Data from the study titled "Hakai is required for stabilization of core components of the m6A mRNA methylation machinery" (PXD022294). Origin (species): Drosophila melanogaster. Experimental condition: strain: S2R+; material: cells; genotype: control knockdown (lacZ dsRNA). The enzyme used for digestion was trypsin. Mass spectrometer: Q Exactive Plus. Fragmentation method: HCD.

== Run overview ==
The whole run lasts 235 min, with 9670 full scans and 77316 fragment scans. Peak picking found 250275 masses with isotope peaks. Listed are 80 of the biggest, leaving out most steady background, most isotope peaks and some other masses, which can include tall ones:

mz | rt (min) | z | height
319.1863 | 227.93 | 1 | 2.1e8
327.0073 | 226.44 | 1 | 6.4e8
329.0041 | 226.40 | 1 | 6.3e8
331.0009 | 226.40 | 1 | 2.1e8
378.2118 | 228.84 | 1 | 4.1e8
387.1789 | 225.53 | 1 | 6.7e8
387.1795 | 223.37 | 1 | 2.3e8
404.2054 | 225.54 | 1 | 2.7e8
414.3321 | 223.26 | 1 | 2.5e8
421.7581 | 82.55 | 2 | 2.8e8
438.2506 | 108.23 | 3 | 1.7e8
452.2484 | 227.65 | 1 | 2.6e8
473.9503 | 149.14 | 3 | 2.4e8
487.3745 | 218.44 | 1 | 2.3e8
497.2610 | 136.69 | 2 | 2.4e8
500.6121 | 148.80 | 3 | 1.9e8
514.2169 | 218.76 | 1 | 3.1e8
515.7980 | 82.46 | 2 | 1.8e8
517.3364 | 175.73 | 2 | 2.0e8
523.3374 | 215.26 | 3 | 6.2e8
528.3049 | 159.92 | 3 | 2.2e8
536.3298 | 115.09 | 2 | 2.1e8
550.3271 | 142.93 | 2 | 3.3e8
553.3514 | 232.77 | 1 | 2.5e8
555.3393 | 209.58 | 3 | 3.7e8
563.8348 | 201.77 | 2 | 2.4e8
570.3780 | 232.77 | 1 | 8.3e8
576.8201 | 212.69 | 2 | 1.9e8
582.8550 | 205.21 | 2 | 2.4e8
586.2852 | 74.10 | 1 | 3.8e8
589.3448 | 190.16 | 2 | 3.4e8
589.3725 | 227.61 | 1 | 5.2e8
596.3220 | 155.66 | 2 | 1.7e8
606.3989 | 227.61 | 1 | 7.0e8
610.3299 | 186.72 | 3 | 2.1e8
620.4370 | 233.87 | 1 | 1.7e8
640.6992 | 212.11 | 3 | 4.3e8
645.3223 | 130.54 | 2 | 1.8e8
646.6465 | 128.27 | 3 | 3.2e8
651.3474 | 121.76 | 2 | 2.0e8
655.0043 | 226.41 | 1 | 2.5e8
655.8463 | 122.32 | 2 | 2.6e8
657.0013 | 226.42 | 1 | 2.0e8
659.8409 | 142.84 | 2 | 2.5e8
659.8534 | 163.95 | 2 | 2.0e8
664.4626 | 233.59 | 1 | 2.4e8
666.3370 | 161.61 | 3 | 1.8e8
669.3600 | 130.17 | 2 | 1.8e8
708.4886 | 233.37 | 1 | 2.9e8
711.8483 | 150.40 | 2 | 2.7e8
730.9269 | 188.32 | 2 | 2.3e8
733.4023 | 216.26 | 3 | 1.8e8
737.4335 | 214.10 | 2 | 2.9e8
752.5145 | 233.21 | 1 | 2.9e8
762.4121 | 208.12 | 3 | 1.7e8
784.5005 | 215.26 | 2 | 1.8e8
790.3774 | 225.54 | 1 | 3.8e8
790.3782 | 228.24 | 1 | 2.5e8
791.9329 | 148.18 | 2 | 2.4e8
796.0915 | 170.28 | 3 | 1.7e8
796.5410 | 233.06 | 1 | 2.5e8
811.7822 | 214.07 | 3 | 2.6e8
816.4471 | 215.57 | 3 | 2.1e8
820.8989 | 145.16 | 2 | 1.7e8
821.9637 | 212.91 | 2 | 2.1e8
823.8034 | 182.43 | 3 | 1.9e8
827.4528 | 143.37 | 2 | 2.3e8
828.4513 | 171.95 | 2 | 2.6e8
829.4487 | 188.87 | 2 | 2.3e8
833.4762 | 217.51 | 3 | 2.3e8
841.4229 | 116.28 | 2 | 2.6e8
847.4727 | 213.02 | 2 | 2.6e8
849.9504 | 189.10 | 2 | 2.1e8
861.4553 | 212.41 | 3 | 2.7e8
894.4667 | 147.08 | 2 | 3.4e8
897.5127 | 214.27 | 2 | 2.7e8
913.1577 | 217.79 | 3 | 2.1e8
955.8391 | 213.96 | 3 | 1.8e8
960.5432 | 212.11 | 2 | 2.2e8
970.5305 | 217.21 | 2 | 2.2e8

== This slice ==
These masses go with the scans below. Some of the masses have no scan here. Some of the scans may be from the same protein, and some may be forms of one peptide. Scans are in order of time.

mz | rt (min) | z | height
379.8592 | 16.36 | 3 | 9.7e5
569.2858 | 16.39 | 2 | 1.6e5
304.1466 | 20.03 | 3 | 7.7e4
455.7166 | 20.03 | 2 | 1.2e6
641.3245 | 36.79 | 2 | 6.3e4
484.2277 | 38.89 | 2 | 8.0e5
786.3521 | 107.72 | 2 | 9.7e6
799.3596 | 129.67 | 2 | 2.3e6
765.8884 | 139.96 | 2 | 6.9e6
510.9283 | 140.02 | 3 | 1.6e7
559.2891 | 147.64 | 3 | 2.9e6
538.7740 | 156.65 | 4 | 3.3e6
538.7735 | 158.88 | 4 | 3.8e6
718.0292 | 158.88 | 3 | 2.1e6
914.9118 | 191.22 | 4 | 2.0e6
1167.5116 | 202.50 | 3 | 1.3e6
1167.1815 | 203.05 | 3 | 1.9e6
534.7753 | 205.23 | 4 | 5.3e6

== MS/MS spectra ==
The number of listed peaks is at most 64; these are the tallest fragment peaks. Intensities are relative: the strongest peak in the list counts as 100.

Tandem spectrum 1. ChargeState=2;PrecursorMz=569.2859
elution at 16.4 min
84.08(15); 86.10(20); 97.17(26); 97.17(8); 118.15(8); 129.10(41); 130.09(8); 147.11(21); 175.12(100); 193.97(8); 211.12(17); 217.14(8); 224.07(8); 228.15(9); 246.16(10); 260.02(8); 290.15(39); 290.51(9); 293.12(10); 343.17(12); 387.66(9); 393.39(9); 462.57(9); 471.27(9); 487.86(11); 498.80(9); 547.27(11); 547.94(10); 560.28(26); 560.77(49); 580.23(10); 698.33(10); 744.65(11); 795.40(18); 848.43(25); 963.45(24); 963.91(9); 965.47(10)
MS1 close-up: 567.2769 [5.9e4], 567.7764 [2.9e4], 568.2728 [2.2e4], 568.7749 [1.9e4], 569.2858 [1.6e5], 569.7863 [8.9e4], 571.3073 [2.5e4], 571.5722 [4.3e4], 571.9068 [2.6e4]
Peak assignments: {"175.12": "y1", "290.15": "y2", "795.40": "y6", "228.15": "b2", "343.17": "b3", "471.27": "b4", "848.43": "b7", "963.45": "b8", "211.12": "b2-NH3", "560.28": "prec-H2O++", "560.77": "prec-NH3++", "84.08": "imm. K-NH3"}
Peptide matches: {"ARDKFTEDR": "98%"}
Protein: Acetyl-CoA carboxylase, isoform A (Acc, A1Z784)

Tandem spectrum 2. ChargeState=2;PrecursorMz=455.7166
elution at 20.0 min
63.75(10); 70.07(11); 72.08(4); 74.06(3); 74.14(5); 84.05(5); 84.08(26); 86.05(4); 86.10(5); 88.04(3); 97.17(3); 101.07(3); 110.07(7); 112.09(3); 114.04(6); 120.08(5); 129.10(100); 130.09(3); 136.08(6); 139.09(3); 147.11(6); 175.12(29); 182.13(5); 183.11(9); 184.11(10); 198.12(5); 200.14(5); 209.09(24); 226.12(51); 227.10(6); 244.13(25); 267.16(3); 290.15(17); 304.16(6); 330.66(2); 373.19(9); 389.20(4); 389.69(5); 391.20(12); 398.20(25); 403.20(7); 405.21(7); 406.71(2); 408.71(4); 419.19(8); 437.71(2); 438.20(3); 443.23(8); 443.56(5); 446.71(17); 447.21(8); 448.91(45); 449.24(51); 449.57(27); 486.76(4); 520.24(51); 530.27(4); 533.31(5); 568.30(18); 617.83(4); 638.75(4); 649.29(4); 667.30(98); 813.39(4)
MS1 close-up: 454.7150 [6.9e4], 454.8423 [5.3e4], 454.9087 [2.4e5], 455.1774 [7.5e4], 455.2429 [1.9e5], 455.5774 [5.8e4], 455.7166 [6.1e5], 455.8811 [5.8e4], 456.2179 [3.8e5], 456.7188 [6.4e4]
Against scan 1, the neutral mass is about 227.14 Da lighter. Recurring here: scan 1's y1 and y2. Moved by the same mass: scan 1's b4 to 244.13 (b2 here).
Peak assignments: {"175.12": "y1", "290.15": "y2", "419.19": "y3", "520.24": "y4", "667.30": "y5", "398.20": "y6++", "244.13": "b2", "391.20": "b3", "649.29": "y5-H2O", "389.20": "y6-H2O++", "389.69": "y6-NH3++", "226.12": "b2-H2O", "227.10": "b2-NH3", "373.19": "b3-H2O", "88.04": "a1", "446.71": "prec-H2O++", "447.21": "prec-NH3++", "74.06": "imm. T", "84.05": "imm. E-H2O", "84.08": "imm. K-NH3", "112.09": "imm. R-NH3", "120.08": "imm. F"}
Peptide matches: {"DKFTEDR": "99%"}
Protein: Acetyl-CoA carboxylase, isoform A (Acc, A1Z784)

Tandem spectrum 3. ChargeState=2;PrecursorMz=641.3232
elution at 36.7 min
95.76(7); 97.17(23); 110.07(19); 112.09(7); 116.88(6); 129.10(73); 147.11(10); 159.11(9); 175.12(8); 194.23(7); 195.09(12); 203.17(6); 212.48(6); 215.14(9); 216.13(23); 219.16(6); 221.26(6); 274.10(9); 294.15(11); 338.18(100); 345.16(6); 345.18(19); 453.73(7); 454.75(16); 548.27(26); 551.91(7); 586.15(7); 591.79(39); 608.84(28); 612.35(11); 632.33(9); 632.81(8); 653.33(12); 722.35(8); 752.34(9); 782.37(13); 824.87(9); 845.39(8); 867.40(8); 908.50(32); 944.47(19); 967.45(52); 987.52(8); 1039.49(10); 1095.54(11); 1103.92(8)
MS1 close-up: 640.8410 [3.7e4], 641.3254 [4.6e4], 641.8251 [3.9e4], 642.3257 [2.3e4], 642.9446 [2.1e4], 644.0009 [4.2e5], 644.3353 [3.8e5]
Peak assignments: {"175.12": "y1", "338.18": "y2", "653.33": "y5", "782.37": "y6", "967.45": "y8", "1095.54": "y9", "548.27": "y9++", "591.79": "y10++", "944.47": "b9", "159.11": "a2", "632.81": "prec-NH3++", "216.13": "internal SK", "112.09": "imm. R-NH3"}
Peptide matches: {"VSKGQEVTDYR": "95%"}
Protein: Acetyl-CoA carboxylase, isoform A (Acc, A1Z784)

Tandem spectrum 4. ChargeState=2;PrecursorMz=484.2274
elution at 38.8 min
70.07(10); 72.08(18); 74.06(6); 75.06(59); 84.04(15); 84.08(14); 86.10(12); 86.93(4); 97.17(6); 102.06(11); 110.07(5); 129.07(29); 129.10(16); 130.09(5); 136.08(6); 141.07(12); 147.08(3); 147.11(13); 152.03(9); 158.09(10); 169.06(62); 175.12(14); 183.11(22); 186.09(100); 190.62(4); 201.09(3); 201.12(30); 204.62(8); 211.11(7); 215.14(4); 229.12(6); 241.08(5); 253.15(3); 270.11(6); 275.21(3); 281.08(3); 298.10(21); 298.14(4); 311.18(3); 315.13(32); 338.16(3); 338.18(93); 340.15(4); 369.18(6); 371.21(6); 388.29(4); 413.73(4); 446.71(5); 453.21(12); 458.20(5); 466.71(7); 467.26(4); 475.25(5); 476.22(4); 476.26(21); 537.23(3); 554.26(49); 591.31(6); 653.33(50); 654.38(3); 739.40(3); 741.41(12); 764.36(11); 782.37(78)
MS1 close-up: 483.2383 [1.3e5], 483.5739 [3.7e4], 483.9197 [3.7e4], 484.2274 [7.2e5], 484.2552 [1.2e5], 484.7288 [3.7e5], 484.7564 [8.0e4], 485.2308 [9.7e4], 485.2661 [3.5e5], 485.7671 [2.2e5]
Against scan 3, the neutral mass is about 314.19 Da lighter. Shared peaks include scan 3's y1, y2, y5 and y6.
Peak assignments: {"175.12": "y1", "338.18": "y2", "453.21": "y3", "554.26": "y4", "653.33": "y5", "782.37": "y6", "186.09": "b2", "315.13": "b3", "537.23": "y4-NH3", "764.36": "y6-H2O", "446.71": "y7-H2O++", "169.06": "b2-NH3", "298.10": "b3-NH3", "158.09": "a2", "183.11": "internal VT-H2O", "201.12": "internal VT", "211.11": "internal EV-H2O", "229.12": "internal EV", "72.08": "imm. V", "74.06": "imm. T", "84.04": "imm. E-H2O", "102.06": "imm. E", "136.08": "imm. Y"}
Peptide matches: {"GQEVTDYR": "99%"}
Protein: Acetyl-CoA carboxylase, isoform A (Acc, A1Z784)

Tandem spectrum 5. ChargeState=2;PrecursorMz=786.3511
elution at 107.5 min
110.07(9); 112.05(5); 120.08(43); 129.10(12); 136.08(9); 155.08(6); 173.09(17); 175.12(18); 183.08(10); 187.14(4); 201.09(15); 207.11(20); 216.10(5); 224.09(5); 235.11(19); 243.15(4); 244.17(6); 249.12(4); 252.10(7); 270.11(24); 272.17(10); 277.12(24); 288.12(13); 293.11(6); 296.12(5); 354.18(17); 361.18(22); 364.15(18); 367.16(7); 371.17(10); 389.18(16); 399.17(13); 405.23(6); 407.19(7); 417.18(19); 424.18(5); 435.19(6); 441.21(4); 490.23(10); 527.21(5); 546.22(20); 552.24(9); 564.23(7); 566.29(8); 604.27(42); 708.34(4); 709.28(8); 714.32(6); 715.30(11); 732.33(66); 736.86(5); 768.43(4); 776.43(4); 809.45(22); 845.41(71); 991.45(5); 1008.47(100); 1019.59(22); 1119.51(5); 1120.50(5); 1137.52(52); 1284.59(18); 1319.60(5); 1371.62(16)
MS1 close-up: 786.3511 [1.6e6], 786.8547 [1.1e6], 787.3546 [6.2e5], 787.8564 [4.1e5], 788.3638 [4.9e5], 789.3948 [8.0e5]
Peak assignments: {"175.12": "y1", "361.18": "y3", "490.23": "y4", "604.27": "y5", "732.33": "y6", "845.41": "y7", "1008.47": "y8", "1137.52": "y9", "1284.59": "y10", "1371.62": "y11", "201.09": "b2", "288.12": "b3", "435.19": "b4", "564.23": "b5", "714.32": "y6-H2O", "715.30": "y6-NH3", "991.45": "y8-NH3", "1119.51": "y9-H2O", "1120.50": "y9-NH3", "183.08": "b2-H2O", "270.11": "b3-H2O", "417.18": "b4-H2O", "546.22": "b5-H2O", "709.28": "b6-H2O", "173.09": "a2", "407.19": "a4", "207.11": "internal SF-CO", "235.11": "internal SF", "249.12": "internal FE-CO", "277.12": "internal FE", "293.11": "internal EY", "364.15": "internal SFE", "527.21": "internal SFEY", "120.08": "imm. F", "136.08": "imm. Y"}
Peptide matches: {"EASFEYLQNEGER": "99%"}
Protein: Acetyl-CoA carboxylase, isoform A (Acc, A1Z784)

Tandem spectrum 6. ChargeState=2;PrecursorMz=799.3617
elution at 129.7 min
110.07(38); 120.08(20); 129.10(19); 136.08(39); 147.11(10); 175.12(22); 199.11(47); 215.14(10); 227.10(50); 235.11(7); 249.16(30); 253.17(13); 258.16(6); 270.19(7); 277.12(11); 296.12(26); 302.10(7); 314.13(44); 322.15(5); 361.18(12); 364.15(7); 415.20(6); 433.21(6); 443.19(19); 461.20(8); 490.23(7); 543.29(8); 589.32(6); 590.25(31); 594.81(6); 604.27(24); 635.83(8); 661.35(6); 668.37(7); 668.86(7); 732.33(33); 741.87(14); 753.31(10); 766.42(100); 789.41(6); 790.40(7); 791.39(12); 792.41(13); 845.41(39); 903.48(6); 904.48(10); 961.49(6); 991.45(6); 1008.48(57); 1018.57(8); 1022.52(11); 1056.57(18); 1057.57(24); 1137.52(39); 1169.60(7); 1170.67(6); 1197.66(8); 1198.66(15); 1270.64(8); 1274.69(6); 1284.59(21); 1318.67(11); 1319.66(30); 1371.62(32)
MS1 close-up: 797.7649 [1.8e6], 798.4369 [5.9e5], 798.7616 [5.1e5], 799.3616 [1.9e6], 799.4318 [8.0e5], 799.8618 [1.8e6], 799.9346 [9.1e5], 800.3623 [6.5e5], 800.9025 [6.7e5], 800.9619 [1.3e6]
Against scan 5, this peptide measures about 26.02 Da heavier. Recurring here: that scan's y4, y5, y6, y7, y8, y9, y10 and y11. Moved by the same mass: scan 5's b2 to 227.10, b3 to 314.13, b4 to 461.20, b5 to 590.25.
Peak assignments: {"175.12": "y1", "361.18": "y3", "490.23": "y4", "604.27": "y5", "732.33": "y6", "845.41": "y7", "1008.48": "y8", "1137.52": "y9", "1284.59": "y10", "1371.62": "y11", "227.10": "b2", "314.13": "b3", "461.20": "b4", "590.25": "b5", "753.31": "b6", "991.45": "y8-NH3", "296.12": "b3-H2O", "443.19": "b4-H2O", "199.11": "a2", "433.21": "a4", "235.11": "internal SF", "277.12": "internal FE", "364.15": "internal SFE", "120.08": "imm. F", "136.08": "imm. Y"}
Peptide matches: {"[+26.0157]-EASFEYLQNEGER": "90%"}
Protein: Acetyl-CoA carboxylase, isoform A (Acc, A1Z784)

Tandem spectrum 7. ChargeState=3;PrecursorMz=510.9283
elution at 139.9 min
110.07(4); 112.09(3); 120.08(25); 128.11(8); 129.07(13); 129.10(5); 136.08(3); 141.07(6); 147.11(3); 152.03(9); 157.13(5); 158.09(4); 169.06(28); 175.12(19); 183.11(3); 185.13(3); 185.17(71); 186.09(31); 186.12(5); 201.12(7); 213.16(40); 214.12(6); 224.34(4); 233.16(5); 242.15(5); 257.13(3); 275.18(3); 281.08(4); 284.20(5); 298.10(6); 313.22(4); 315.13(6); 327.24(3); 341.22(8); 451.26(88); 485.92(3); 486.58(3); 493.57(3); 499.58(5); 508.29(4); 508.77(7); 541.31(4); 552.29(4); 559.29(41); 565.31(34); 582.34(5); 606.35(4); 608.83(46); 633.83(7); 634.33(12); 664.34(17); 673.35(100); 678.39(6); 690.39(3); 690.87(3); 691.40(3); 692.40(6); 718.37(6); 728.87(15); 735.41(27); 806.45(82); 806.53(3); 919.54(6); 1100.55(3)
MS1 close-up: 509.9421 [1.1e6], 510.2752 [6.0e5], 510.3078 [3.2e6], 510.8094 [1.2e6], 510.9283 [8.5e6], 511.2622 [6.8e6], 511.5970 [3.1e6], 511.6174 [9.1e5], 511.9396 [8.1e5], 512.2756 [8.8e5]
Compared with scan 4, this peptide measures about 563.32 Da heavier. Shared peaks include that scan's b2, b3 and y1.
Peak assignments: {"175.12": "y1", "582.34": "y4", "451.26": "y6++", "508.77": "y7++", "559.29": "y8++", "608.83": "y9++", "673.35": "y10++", "186.09": "b2", "315.13": "b3", "565.31": "y4-NH3", "1100.55": "y8-NH3", "664.34": "y10-H2O++", "728.87": "y11-NH3++", "169.06": "b2-NH3", "298.10": "b3-NH3", "158.09": "a2", "183.11": "internal VT-H2O", "201.12": "internal VT", "112.09": "imm. R-NH3", "120.08": "imm. F", "136.08": "imm. Y"}
Peptide matches: {"GQEVTDYRFFIR": "99%"}
Protein: Acetyl-CoA carboxylase, isoform A (Acc, A1Z784)
Another precursor seems to contribute: VLAGIGSFVR [z=2] - b2 213.16, b3 284.20, b4 341.22, y4 508.29, y6 678.39, y7 735.41, y8 806.45, y9 919.54

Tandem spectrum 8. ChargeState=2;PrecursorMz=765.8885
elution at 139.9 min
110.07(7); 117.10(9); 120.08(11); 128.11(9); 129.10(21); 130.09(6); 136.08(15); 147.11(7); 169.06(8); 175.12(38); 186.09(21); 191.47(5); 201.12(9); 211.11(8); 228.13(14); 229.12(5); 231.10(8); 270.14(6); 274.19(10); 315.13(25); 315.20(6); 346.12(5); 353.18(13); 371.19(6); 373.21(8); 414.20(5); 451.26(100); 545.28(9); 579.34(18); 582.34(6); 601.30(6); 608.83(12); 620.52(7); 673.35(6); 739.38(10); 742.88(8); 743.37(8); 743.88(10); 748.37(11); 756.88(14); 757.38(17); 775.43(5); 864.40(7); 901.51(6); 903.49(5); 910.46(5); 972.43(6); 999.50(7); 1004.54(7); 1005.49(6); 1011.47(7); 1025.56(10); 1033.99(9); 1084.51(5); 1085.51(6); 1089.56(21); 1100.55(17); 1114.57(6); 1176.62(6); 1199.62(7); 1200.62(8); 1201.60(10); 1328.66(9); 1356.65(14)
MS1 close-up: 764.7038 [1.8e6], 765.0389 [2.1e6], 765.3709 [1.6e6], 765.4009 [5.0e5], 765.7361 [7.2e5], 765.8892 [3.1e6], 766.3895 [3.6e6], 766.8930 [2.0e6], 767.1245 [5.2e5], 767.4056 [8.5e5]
The same neutral mass as scan 7, at another charge and at about the same time. The peaks in common include that scan's b2, b3, y1, y4, y6++, y9++ and y10++.
Peak assignments: {"175.12": "y1", "582.34": "y4", "901.51": "y6", "451.26": "y6++", "608.83": "y9++", "673.35": "y10++", "186.09": "b2", "315.13": "b3", "414.20": "b4", "1356.65": "b11", "999.50": "y7-NH3", "1100.55": "y8-NH3", "1199.62": "y9-NH3", "1328.66": "y10-NH3", "169.06": "b2-NH3", "756.88": "prec-H2O++", "201.12": "internal VT", "211.11": "internal EV-H2O", "229.12": "internal EV", "120.08": "imm. F", "136.08": "imm. Y", "757.38": "prec-H2O++ iso1"}
Peptide matches: {"GQEVTDYRFFIR": "99%"}
Protein: Acetyl-CoA carboxylase, isoform A (Acc, A1Z784)

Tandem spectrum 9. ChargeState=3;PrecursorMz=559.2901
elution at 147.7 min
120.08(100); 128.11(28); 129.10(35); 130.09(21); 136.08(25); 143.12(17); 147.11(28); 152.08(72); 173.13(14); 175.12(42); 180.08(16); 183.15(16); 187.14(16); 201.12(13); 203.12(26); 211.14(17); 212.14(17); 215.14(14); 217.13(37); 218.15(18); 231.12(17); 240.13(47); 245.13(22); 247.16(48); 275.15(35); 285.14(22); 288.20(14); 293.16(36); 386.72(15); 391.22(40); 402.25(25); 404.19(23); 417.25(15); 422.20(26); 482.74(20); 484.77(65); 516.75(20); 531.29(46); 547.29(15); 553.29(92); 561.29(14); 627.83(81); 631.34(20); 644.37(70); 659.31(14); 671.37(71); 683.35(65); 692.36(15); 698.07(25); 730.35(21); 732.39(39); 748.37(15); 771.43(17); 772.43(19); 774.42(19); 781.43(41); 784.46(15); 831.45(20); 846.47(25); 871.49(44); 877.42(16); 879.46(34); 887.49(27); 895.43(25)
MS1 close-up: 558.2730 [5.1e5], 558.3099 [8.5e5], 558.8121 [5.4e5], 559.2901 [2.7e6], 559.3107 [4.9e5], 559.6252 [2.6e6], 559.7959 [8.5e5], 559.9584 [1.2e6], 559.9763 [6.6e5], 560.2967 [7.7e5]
Peak assignments: {"175.12": "y1", "402.25": "y3", "531.29": "y4", "644.37": "y5", "781.43": "y6", "391.22": "y6++", "627.83": "y11++", "692.36": "y12++", "180.08": "b1", "293.16": "b2", "422.20": "b3", "748.37": "b7", "895.43": "b8", "516.75": "b9++", "683.35": "y12-H2O++", "275.15": "b2-H2O", "404.19": "b3-H2O", "659.31": "b6-H2O", "730.35": "b7-H2O", "877.42": "b8-H2O", "152.08": "a1", "553.29": "prec-H2O+++", "120.08": "imm. F"}
Peptide matches: {"[+42.0106]-HLEPASAFHLELNR": "65%"}
Protein: Acetyl-CoA carboxylase, isoform A (Acc, A1Z784), if the peptide is right

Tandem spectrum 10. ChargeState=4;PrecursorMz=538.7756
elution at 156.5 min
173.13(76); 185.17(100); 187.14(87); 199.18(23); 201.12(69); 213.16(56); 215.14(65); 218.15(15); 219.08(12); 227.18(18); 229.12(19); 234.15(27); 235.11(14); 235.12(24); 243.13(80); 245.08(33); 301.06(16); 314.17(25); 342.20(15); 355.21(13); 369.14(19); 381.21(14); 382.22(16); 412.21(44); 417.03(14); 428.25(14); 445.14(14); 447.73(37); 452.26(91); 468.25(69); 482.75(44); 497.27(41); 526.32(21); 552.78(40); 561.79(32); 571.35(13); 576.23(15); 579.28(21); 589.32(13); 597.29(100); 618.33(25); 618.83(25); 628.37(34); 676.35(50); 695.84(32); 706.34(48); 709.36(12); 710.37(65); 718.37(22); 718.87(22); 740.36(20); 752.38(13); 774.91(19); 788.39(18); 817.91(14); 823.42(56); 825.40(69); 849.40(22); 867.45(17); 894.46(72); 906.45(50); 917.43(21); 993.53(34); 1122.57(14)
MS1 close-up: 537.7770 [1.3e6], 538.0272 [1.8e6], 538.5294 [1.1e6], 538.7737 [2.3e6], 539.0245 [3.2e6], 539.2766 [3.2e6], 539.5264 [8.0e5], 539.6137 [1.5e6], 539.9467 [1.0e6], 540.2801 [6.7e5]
Peak assignments: {"218.15": "y2", "355.21": "y3", "452.26": "y4", "589.32": "y5", "676.35": "y6", "823.42": "y7", "412.21": "y7++", "894.46": "y8", "447.73": "y8++", "993.53": "y9", "497.27": "y9++", "1122.57": "y10", "561.79": "y10++", "618.33": "y11++", "740.36": "y13++", "849.40": "y15++", "213.16": "b2", "526.32": "b5", "788.39": "b7", "917.43": "b8", "201.12": "y2-NH3", "552.78": "y10-H2O++", "185.17": "a2", "199.18": "internal LL-CO", "215.14": "internal LE-CO", "219.08": "internal AM[+15.9949]", "227.18": "internal LL", "229.12": "internal EV", "235.11": "internal FS", "235.12": "internal HP", "243.13": "internal LE", "245.08": "internal DE", "314.17": "internal LEA", "342.20": "internal LEV", "618.83": "y11++ iso1"}
Peptide matches: {"VLLEAM[+15.9949]DELEVAFSHPHAK": "99%"}
Protein: Acetyl-CoA carboxylase, isoform A (Acc, A1Z784)

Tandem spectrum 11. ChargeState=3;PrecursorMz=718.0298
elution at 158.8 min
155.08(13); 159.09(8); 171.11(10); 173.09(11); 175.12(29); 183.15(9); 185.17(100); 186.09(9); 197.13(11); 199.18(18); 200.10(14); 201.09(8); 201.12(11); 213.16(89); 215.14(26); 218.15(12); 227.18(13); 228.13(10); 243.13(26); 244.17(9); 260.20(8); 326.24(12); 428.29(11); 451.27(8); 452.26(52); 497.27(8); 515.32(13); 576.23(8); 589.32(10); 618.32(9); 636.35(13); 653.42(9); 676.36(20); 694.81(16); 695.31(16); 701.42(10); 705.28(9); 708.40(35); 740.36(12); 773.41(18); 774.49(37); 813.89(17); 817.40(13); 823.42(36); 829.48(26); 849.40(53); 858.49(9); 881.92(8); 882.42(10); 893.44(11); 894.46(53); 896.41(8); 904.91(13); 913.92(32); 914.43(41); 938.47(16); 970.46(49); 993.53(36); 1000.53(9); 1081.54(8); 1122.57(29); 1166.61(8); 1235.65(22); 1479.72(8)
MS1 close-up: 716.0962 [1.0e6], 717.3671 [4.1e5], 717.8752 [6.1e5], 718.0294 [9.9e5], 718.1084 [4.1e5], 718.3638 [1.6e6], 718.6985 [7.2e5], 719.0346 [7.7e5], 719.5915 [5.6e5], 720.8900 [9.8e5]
The same neutral mass as scan 10, at another charge, but 2 min later. The peaks in common include scan 10's y7, y8, y9, y9++, y10, y11++, y13++ and y15++.
Peak assignments: {"218.15": "y2", "452.26": "y4", "589.32": "y5", "676.36": "y6", "823.42": "y7", "894.46": "y8", "993.53": "y9", "497.27": "y9++", "1122.57": "y10", "1235.65": "y11", "618.32": "y11++", "1479.72": "y13", "740.36": "y13++", "813.89": "y14++", "849.40": "y15++", "913.92": "y16++", "970.46": "y17++", "213.16": "b2", "326.24": "b3", "201.12": "y2-NH3", "817.40": "y15-CH4SO++", "881.92": "y16-CH4SO++", "904.91": "y16-H2O++", "938.47": "y17-CH4SO++", "185.17": "a2", "171.11": "internal VA", "173.09": "internal EA-CO", "199.18": "internal LL-CO", "201.09": "internal EA", "215.14": "internal LE-CO", "227.18": "internal LL", "243.13": "internal LE", "882.42": "y16-CH4SO++ iso1", "914.43": "y16++ iso1"}
Peptide matches: {"VLLEAM[+15.9949]DELEVAFSHPHAK": "99%"}
Protein: Acetyl-CoA carboxylase, isoform A (Acc, A1Z784)

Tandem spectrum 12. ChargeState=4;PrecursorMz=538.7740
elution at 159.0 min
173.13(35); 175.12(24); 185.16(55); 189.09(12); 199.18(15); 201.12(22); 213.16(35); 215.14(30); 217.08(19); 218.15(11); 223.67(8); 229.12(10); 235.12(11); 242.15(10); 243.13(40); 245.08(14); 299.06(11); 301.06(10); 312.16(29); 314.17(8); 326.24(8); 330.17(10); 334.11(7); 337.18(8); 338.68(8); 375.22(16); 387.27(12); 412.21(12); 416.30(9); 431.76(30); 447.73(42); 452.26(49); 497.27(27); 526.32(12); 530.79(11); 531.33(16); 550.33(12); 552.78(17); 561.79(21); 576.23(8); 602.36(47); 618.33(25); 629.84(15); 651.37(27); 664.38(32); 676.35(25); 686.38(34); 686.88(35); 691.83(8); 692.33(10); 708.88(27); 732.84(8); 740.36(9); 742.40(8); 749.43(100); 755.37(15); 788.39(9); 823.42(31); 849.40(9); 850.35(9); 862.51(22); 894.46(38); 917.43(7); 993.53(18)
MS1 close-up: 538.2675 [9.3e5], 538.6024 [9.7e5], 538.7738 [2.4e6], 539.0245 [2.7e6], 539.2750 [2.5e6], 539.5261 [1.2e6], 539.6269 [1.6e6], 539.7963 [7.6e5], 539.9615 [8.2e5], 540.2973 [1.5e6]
Same neutral mass as scan 11, in a different charge state and at about the same time. The peaks in common include scan 11's y6, y7, y8, y9, y9++, y11++, y13++ and y15++.
Peak assignments: {"218.15": "y2", "452.26": "y4", "676.35": "y6", "338.68": "y6++", "823.42": "y7", "412.21": "y7++", "894.46": "y8", "447.73": "y8++", "993.53": "y9", "497.27": "y9++", "561.79": "y10++", "618.33": "y11++", "740.36": "y13++", "849.40": "y15++", "213.16": "b2", "326.24": "b3", "526.32": "b5", "788.39": "b7", "917.43": "b8", "201.12": "y2-NH3", "330.17": "y6-NH3++", "552.78": "y10-H2O++", "185.16": "a2", "314.17": "internal LEA", "334.11": "internal AM[+15.9949]D"}
Peptide matches: {"VLLEAM[+15.9949]DELEVAFSHPHAK": "99%"}
Protein: Acetyl-CoA carboxylase, isoform A (Acc, A1Z784)

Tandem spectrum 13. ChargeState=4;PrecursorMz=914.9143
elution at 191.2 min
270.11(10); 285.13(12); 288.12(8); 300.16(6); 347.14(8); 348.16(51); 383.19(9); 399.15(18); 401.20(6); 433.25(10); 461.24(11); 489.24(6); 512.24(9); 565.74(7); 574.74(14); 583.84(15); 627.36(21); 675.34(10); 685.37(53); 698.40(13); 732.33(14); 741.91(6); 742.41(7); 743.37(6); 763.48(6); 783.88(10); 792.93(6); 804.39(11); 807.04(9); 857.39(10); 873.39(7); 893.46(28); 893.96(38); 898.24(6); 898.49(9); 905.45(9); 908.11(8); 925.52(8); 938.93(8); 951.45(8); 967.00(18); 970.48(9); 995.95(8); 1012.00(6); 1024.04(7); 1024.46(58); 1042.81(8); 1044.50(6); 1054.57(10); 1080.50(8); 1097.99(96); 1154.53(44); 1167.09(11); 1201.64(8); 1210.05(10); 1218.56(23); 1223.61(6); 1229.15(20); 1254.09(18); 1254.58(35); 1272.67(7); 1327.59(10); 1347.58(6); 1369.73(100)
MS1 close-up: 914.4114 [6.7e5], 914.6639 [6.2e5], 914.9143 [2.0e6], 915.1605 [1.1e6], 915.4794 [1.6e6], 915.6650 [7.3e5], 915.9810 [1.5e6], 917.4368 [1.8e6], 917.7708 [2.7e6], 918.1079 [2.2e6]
Peak assignments: {"743.37": "y11++", "857.39": "y12++", "938.93": "y13++", "995.95": "y14++", "1024.46": "y15++", "1097.99": "y16++", "732.33": "y16+++", "1154.53": "y17++", "1218.56": "y18++", "1254.09": "y19++", "1327.59": "y20++", "288.12": "b3", "873.39": "b8", "1347.58": "b12", "1210.05": "y18-NH3++", "270.11": "b3-H2O", "399.15": "b4-H2O", "512.24": "b5-H2O", "300.16": "internal GEL", "347.14": "internal QM[+15.9949]A", "401.20": "internal TGEL", "1254.58": "y19++ iso1"}
Peptide matches: {"ETGELDDLQM[+15.9949]AQIFGNYC[+125.0477]QEHNEELFQRR picked at isotope +2": "90%"}
Protein: Acetyl-CoA carboxylase, isoform A (Acc, A1Z784)

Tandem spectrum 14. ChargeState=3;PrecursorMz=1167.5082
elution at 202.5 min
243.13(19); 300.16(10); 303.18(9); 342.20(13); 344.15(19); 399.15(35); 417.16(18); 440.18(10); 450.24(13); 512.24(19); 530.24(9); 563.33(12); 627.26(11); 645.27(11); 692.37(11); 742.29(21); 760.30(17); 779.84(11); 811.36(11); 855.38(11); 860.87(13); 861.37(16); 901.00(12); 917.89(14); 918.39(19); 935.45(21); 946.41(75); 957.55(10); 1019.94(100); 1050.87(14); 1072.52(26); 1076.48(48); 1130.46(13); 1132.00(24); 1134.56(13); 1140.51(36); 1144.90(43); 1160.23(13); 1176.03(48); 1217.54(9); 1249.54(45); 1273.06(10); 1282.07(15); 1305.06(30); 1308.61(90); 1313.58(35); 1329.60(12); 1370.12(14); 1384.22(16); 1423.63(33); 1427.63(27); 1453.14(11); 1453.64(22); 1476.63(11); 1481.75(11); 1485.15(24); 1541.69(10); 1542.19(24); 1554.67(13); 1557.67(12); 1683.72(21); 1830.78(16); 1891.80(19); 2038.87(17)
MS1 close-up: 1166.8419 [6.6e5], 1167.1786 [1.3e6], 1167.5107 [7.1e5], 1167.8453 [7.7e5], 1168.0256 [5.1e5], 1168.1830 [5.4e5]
Peak assignments: {"303.18": "y2", "450.24": "y3", "563.33": "y4", "692.37": "y5", "935.45": "y7", "1072.52": "y8", "1329.60": "y10", "1557.67": "y11", "860.87": "y12++", "917.89": "y13++", "1891.80": "y14", "946.41": "y14++", "2038.87": "y15", "1019.94": "y15++", "1076.48": "y16++", "1140.51": "y17++", "1176.03": "y18++", "1249.54": "y19++", "1313.58": "y20++", "1370.12": "y21++", "1427.63": "y22++", "1485.15": "y23++", "1541.69": "y24++", "417.16": "b4", "530.24": "b5", "645.27": "b6", "760.30": "b7", "1132.00": "y17-NH3++", "1217.54": "y19-CH4SO++", "1305.06": "y20-NH3++", "1453.14": "y23-CH4SO++", "1476.63": "y23-NH3++", "399.15": "b4-H2O", "512.24": "b5-H2O", "627.26": "b6-H2O", "742.29": "b7-H2O", "855.38": "b8-H2O", "1130.46": "b10-H2O", "243.13": "internal EL", "300.16": "internal GEL", "344.15": "internal LDD", "861.37": "y12++ iso1", "918.39": "y13++ iso1", "1453.64": "y23-CH4SO++ iso1", "1542.19": "y24++ iso1"}
Peptide matches: {"ETGELDDLQM[+15.9949]AQIFGNYC[+125.0477]QEHNEELFQR picked at isotope +2": "90%"}
Protein: Acetyl-CoA carboxylase, isoform A (Acc, A1Z784)

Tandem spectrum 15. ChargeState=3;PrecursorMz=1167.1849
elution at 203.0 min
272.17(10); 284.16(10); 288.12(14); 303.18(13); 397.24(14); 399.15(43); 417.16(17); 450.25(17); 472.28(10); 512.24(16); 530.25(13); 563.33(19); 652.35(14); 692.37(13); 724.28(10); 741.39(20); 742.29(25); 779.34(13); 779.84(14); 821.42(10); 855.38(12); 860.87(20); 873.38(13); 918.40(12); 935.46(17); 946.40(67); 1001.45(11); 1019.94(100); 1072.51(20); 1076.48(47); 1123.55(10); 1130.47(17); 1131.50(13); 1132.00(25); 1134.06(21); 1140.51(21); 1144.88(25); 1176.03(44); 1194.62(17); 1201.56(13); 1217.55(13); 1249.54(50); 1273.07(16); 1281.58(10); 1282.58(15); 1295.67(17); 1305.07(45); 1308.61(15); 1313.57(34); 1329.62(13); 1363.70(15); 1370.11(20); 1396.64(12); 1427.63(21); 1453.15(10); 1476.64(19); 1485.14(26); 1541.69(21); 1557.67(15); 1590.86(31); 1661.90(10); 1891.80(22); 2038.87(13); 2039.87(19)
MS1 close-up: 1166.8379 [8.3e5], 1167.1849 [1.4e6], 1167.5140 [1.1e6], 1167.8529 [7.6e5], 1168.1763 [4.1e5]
Peak assignments: {"303.18": "y2", "450.25": "y3", "563.33": "y4", "692.37": "y5", "821.42": "y6", "935.46": "y7", "1072.51": "y8", "1201.56": "y9", "1329.62": "y10", "1557.67": "y11", "779.34": "y11++", "860.87": "y12++", "1891.80": "y14", "946.40": "y14++", "2038.87": "y15", "1019.94": "y15++", "1076.48": "y16++", "1140.51": "y17++", "1176.03": "y18++", "1249.54": "y19++", "1313.57": "y20++", "1370.11": "y21++", "1427.63": "y22++", "1485.14": "y23++", "1541.69": "y24++", "288.12": "b3", "417.16": "b4", "530.25": "b5", "873.38": "b8", "1001.45": "b9", "1131.50": "y17-H2O++", "1132.00": "y17-NH3++", "1217.55": "y19-CH4SO++", "1281.58": "y20-CH4SO++", "1305.07": "y20-NH3++", "1453.15": "y23-CH4SO++", "1476.64": "y23-NH3++", "399.15": "b4-H2O", "512.24": "b5-H2O", "742.29": "b7-H2O", "855.38": "b8-H2O", "1130.47": "b10-H2O", "779.84": "y11++ iso1", "2039.87": "y15 iso1"}
Peptide matches: {"ETGELDDLQM[+15.9949]AQIFGNYC[+125.0477]QEHNEELFQR picked at isotope +1": "99%"}
Protein: Acetyl-CoA carboxylase, isoform A (Acc, A1Z784)

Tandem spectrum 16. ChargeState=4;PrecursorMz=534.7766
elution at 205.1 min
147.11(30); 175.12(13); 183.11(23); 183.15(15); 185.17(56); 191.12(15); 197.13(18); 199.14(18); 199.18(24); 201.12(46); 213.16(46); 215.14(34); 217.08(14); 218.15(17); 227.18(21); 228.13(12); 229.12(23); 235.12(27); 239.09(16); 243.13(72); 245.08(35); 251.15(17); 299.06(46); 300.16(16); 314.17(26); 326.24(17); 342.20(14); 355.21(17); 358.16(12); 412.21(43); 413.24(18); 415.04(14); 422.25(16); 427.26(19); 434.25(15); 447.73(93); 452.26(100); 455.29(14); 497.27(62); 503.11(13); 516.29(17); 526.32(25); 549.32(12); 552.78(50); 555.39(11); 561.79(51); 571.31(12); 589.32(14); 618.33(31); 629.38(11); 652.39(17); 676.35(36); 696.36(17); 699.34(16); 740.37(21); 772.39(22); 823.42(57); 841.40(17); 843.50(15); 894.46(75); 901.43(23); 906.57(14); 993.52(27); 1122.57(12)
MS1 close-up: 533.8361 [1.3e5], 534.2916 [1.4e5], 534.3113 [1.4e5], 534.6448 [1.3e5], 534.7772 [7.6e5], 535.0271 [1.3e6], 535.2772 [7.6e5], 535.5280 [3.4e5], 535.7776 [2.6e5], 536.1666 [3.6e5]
Compared with scan 12, the neutral mass is about 15.99 Da lighter. The peaks in common include that scan's y7++, y8, y8++, y9, y9++, y10++, y11++ and y13++. Moved by the same mass, divided by the ion's charge: that scan's b7 to 772.39, b8 to 901.43, y15++ to 841.40.
Peak assignments: {"147.11": "y1", "218.15": "y2", "355.21": "y3", "452.26": "y4", "589.32": "y5", "676.35": "y6", "823.42": "y7", "412.21": "y7++", "894.46": "y8", "447.73": "y8++", "993.52": "y9", "497.27": "y9++", "1122.57": "y10", "561.79": "y10++", "618.33": "y11++", "740.37": "y13++", "841.40": "y15++", "213.16": "b2", "326.24": "b3", "455.29": "b4", "526.32": "b5", "772.39": "b7", "901.43": "b8", "201.12": "y2-NH3", "434.25": "y4-H2O", "552.78": "y10-H2O++", "185.17": "a2", "199.18": "internal LL-CO", "215.14": "internal LE-CO", "217.08": "internal DE-CO", "227.18": "internal LL", "229.12": "internal EV", "235.12": "internal HP", "243.13": "internal LE", "245.08": "internal DE", "300.16": "internal EVA", "314.17": "internal LEA", "342.20": "internal LEV", "358.16": "internal DEL", "413.24": "internal LEVA", "427.26": "internal LLEA"}
Peptide matches: {"VLLEAMDELEVAFSHPHAK": "99%"}
Protein: Acetyl-CoA carboxylase, isoform A (Acc, A1Z784)

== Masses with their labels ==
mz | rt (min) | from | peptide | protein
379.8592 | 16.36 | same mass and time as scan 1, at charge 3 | ARDKFTEDR | Acc
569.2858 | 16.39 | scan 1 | ARDKFTEDR | Acc
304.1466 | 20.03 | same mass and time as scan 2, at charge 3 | DKFTEDR | Acc
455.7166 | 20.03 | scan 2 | DKFTEDR | Acc
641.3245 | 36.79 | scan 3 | VSKGQEVTDYR | Acc
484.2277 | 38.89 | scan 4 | GQEVTDYR | Acc
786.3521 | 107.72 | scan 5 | EASFEYLQNEGER | Acc
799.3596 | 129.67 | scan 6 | [+26.0157]-EASFEYLQNEGER | Acc
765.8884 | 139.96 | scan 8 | GQEVTDYRFFIR | Acc
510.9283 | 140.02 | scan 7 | GQEVTDYRFFIR | Acc
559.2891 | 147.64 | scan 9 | [+42.0106]-HLEPASAFHLELNR (uncertain) | Acc, if the peptide is right
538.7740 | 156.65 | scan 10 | VLLEAM[+15.9949]DELEVAFSHPHAK | Acc
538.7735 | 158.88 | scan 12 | VLLEAM[+15.9949]DELEVAFSHPHAK | Acc
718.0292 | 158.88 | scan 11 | VLLEAM[+15.9949]DELEVAFSHPHAK | Acc
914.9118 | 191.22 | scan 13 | ETGELDDLQM[+15.9949]AQIFGNYC[+125.0477]QEHNEELFQRR picked at isotope +2 | Acc
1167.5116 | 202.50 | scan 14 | ETGELDDLQM[+15.9949]AQIFGNYC[+125.0477]QEHNEELFQR picked at isotope +2 | Acc
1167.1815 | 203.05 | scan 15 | ETGELDDLQM[+15.9949]AQIFGNYC[+125.0477]QEHNEELFQR picked at isotope +1 | Acc
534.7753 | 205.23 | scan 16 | VLLEAMDELEVAFSHPHAK | Acc

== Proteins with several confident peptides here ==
- Scans 1, 2, 3, 4, 5, 6, 7, 8, 10, 11, 12, 13, 14, 15 and 16: 9 peptides of Acetyl-CoA carboxylase, isoform A (Acc, A1Z784). These scans cover residues 1440-1468, 1490-1498, 1540-1554 and 1566-1597 of its 2482 residues. Scan 9 may belong here too.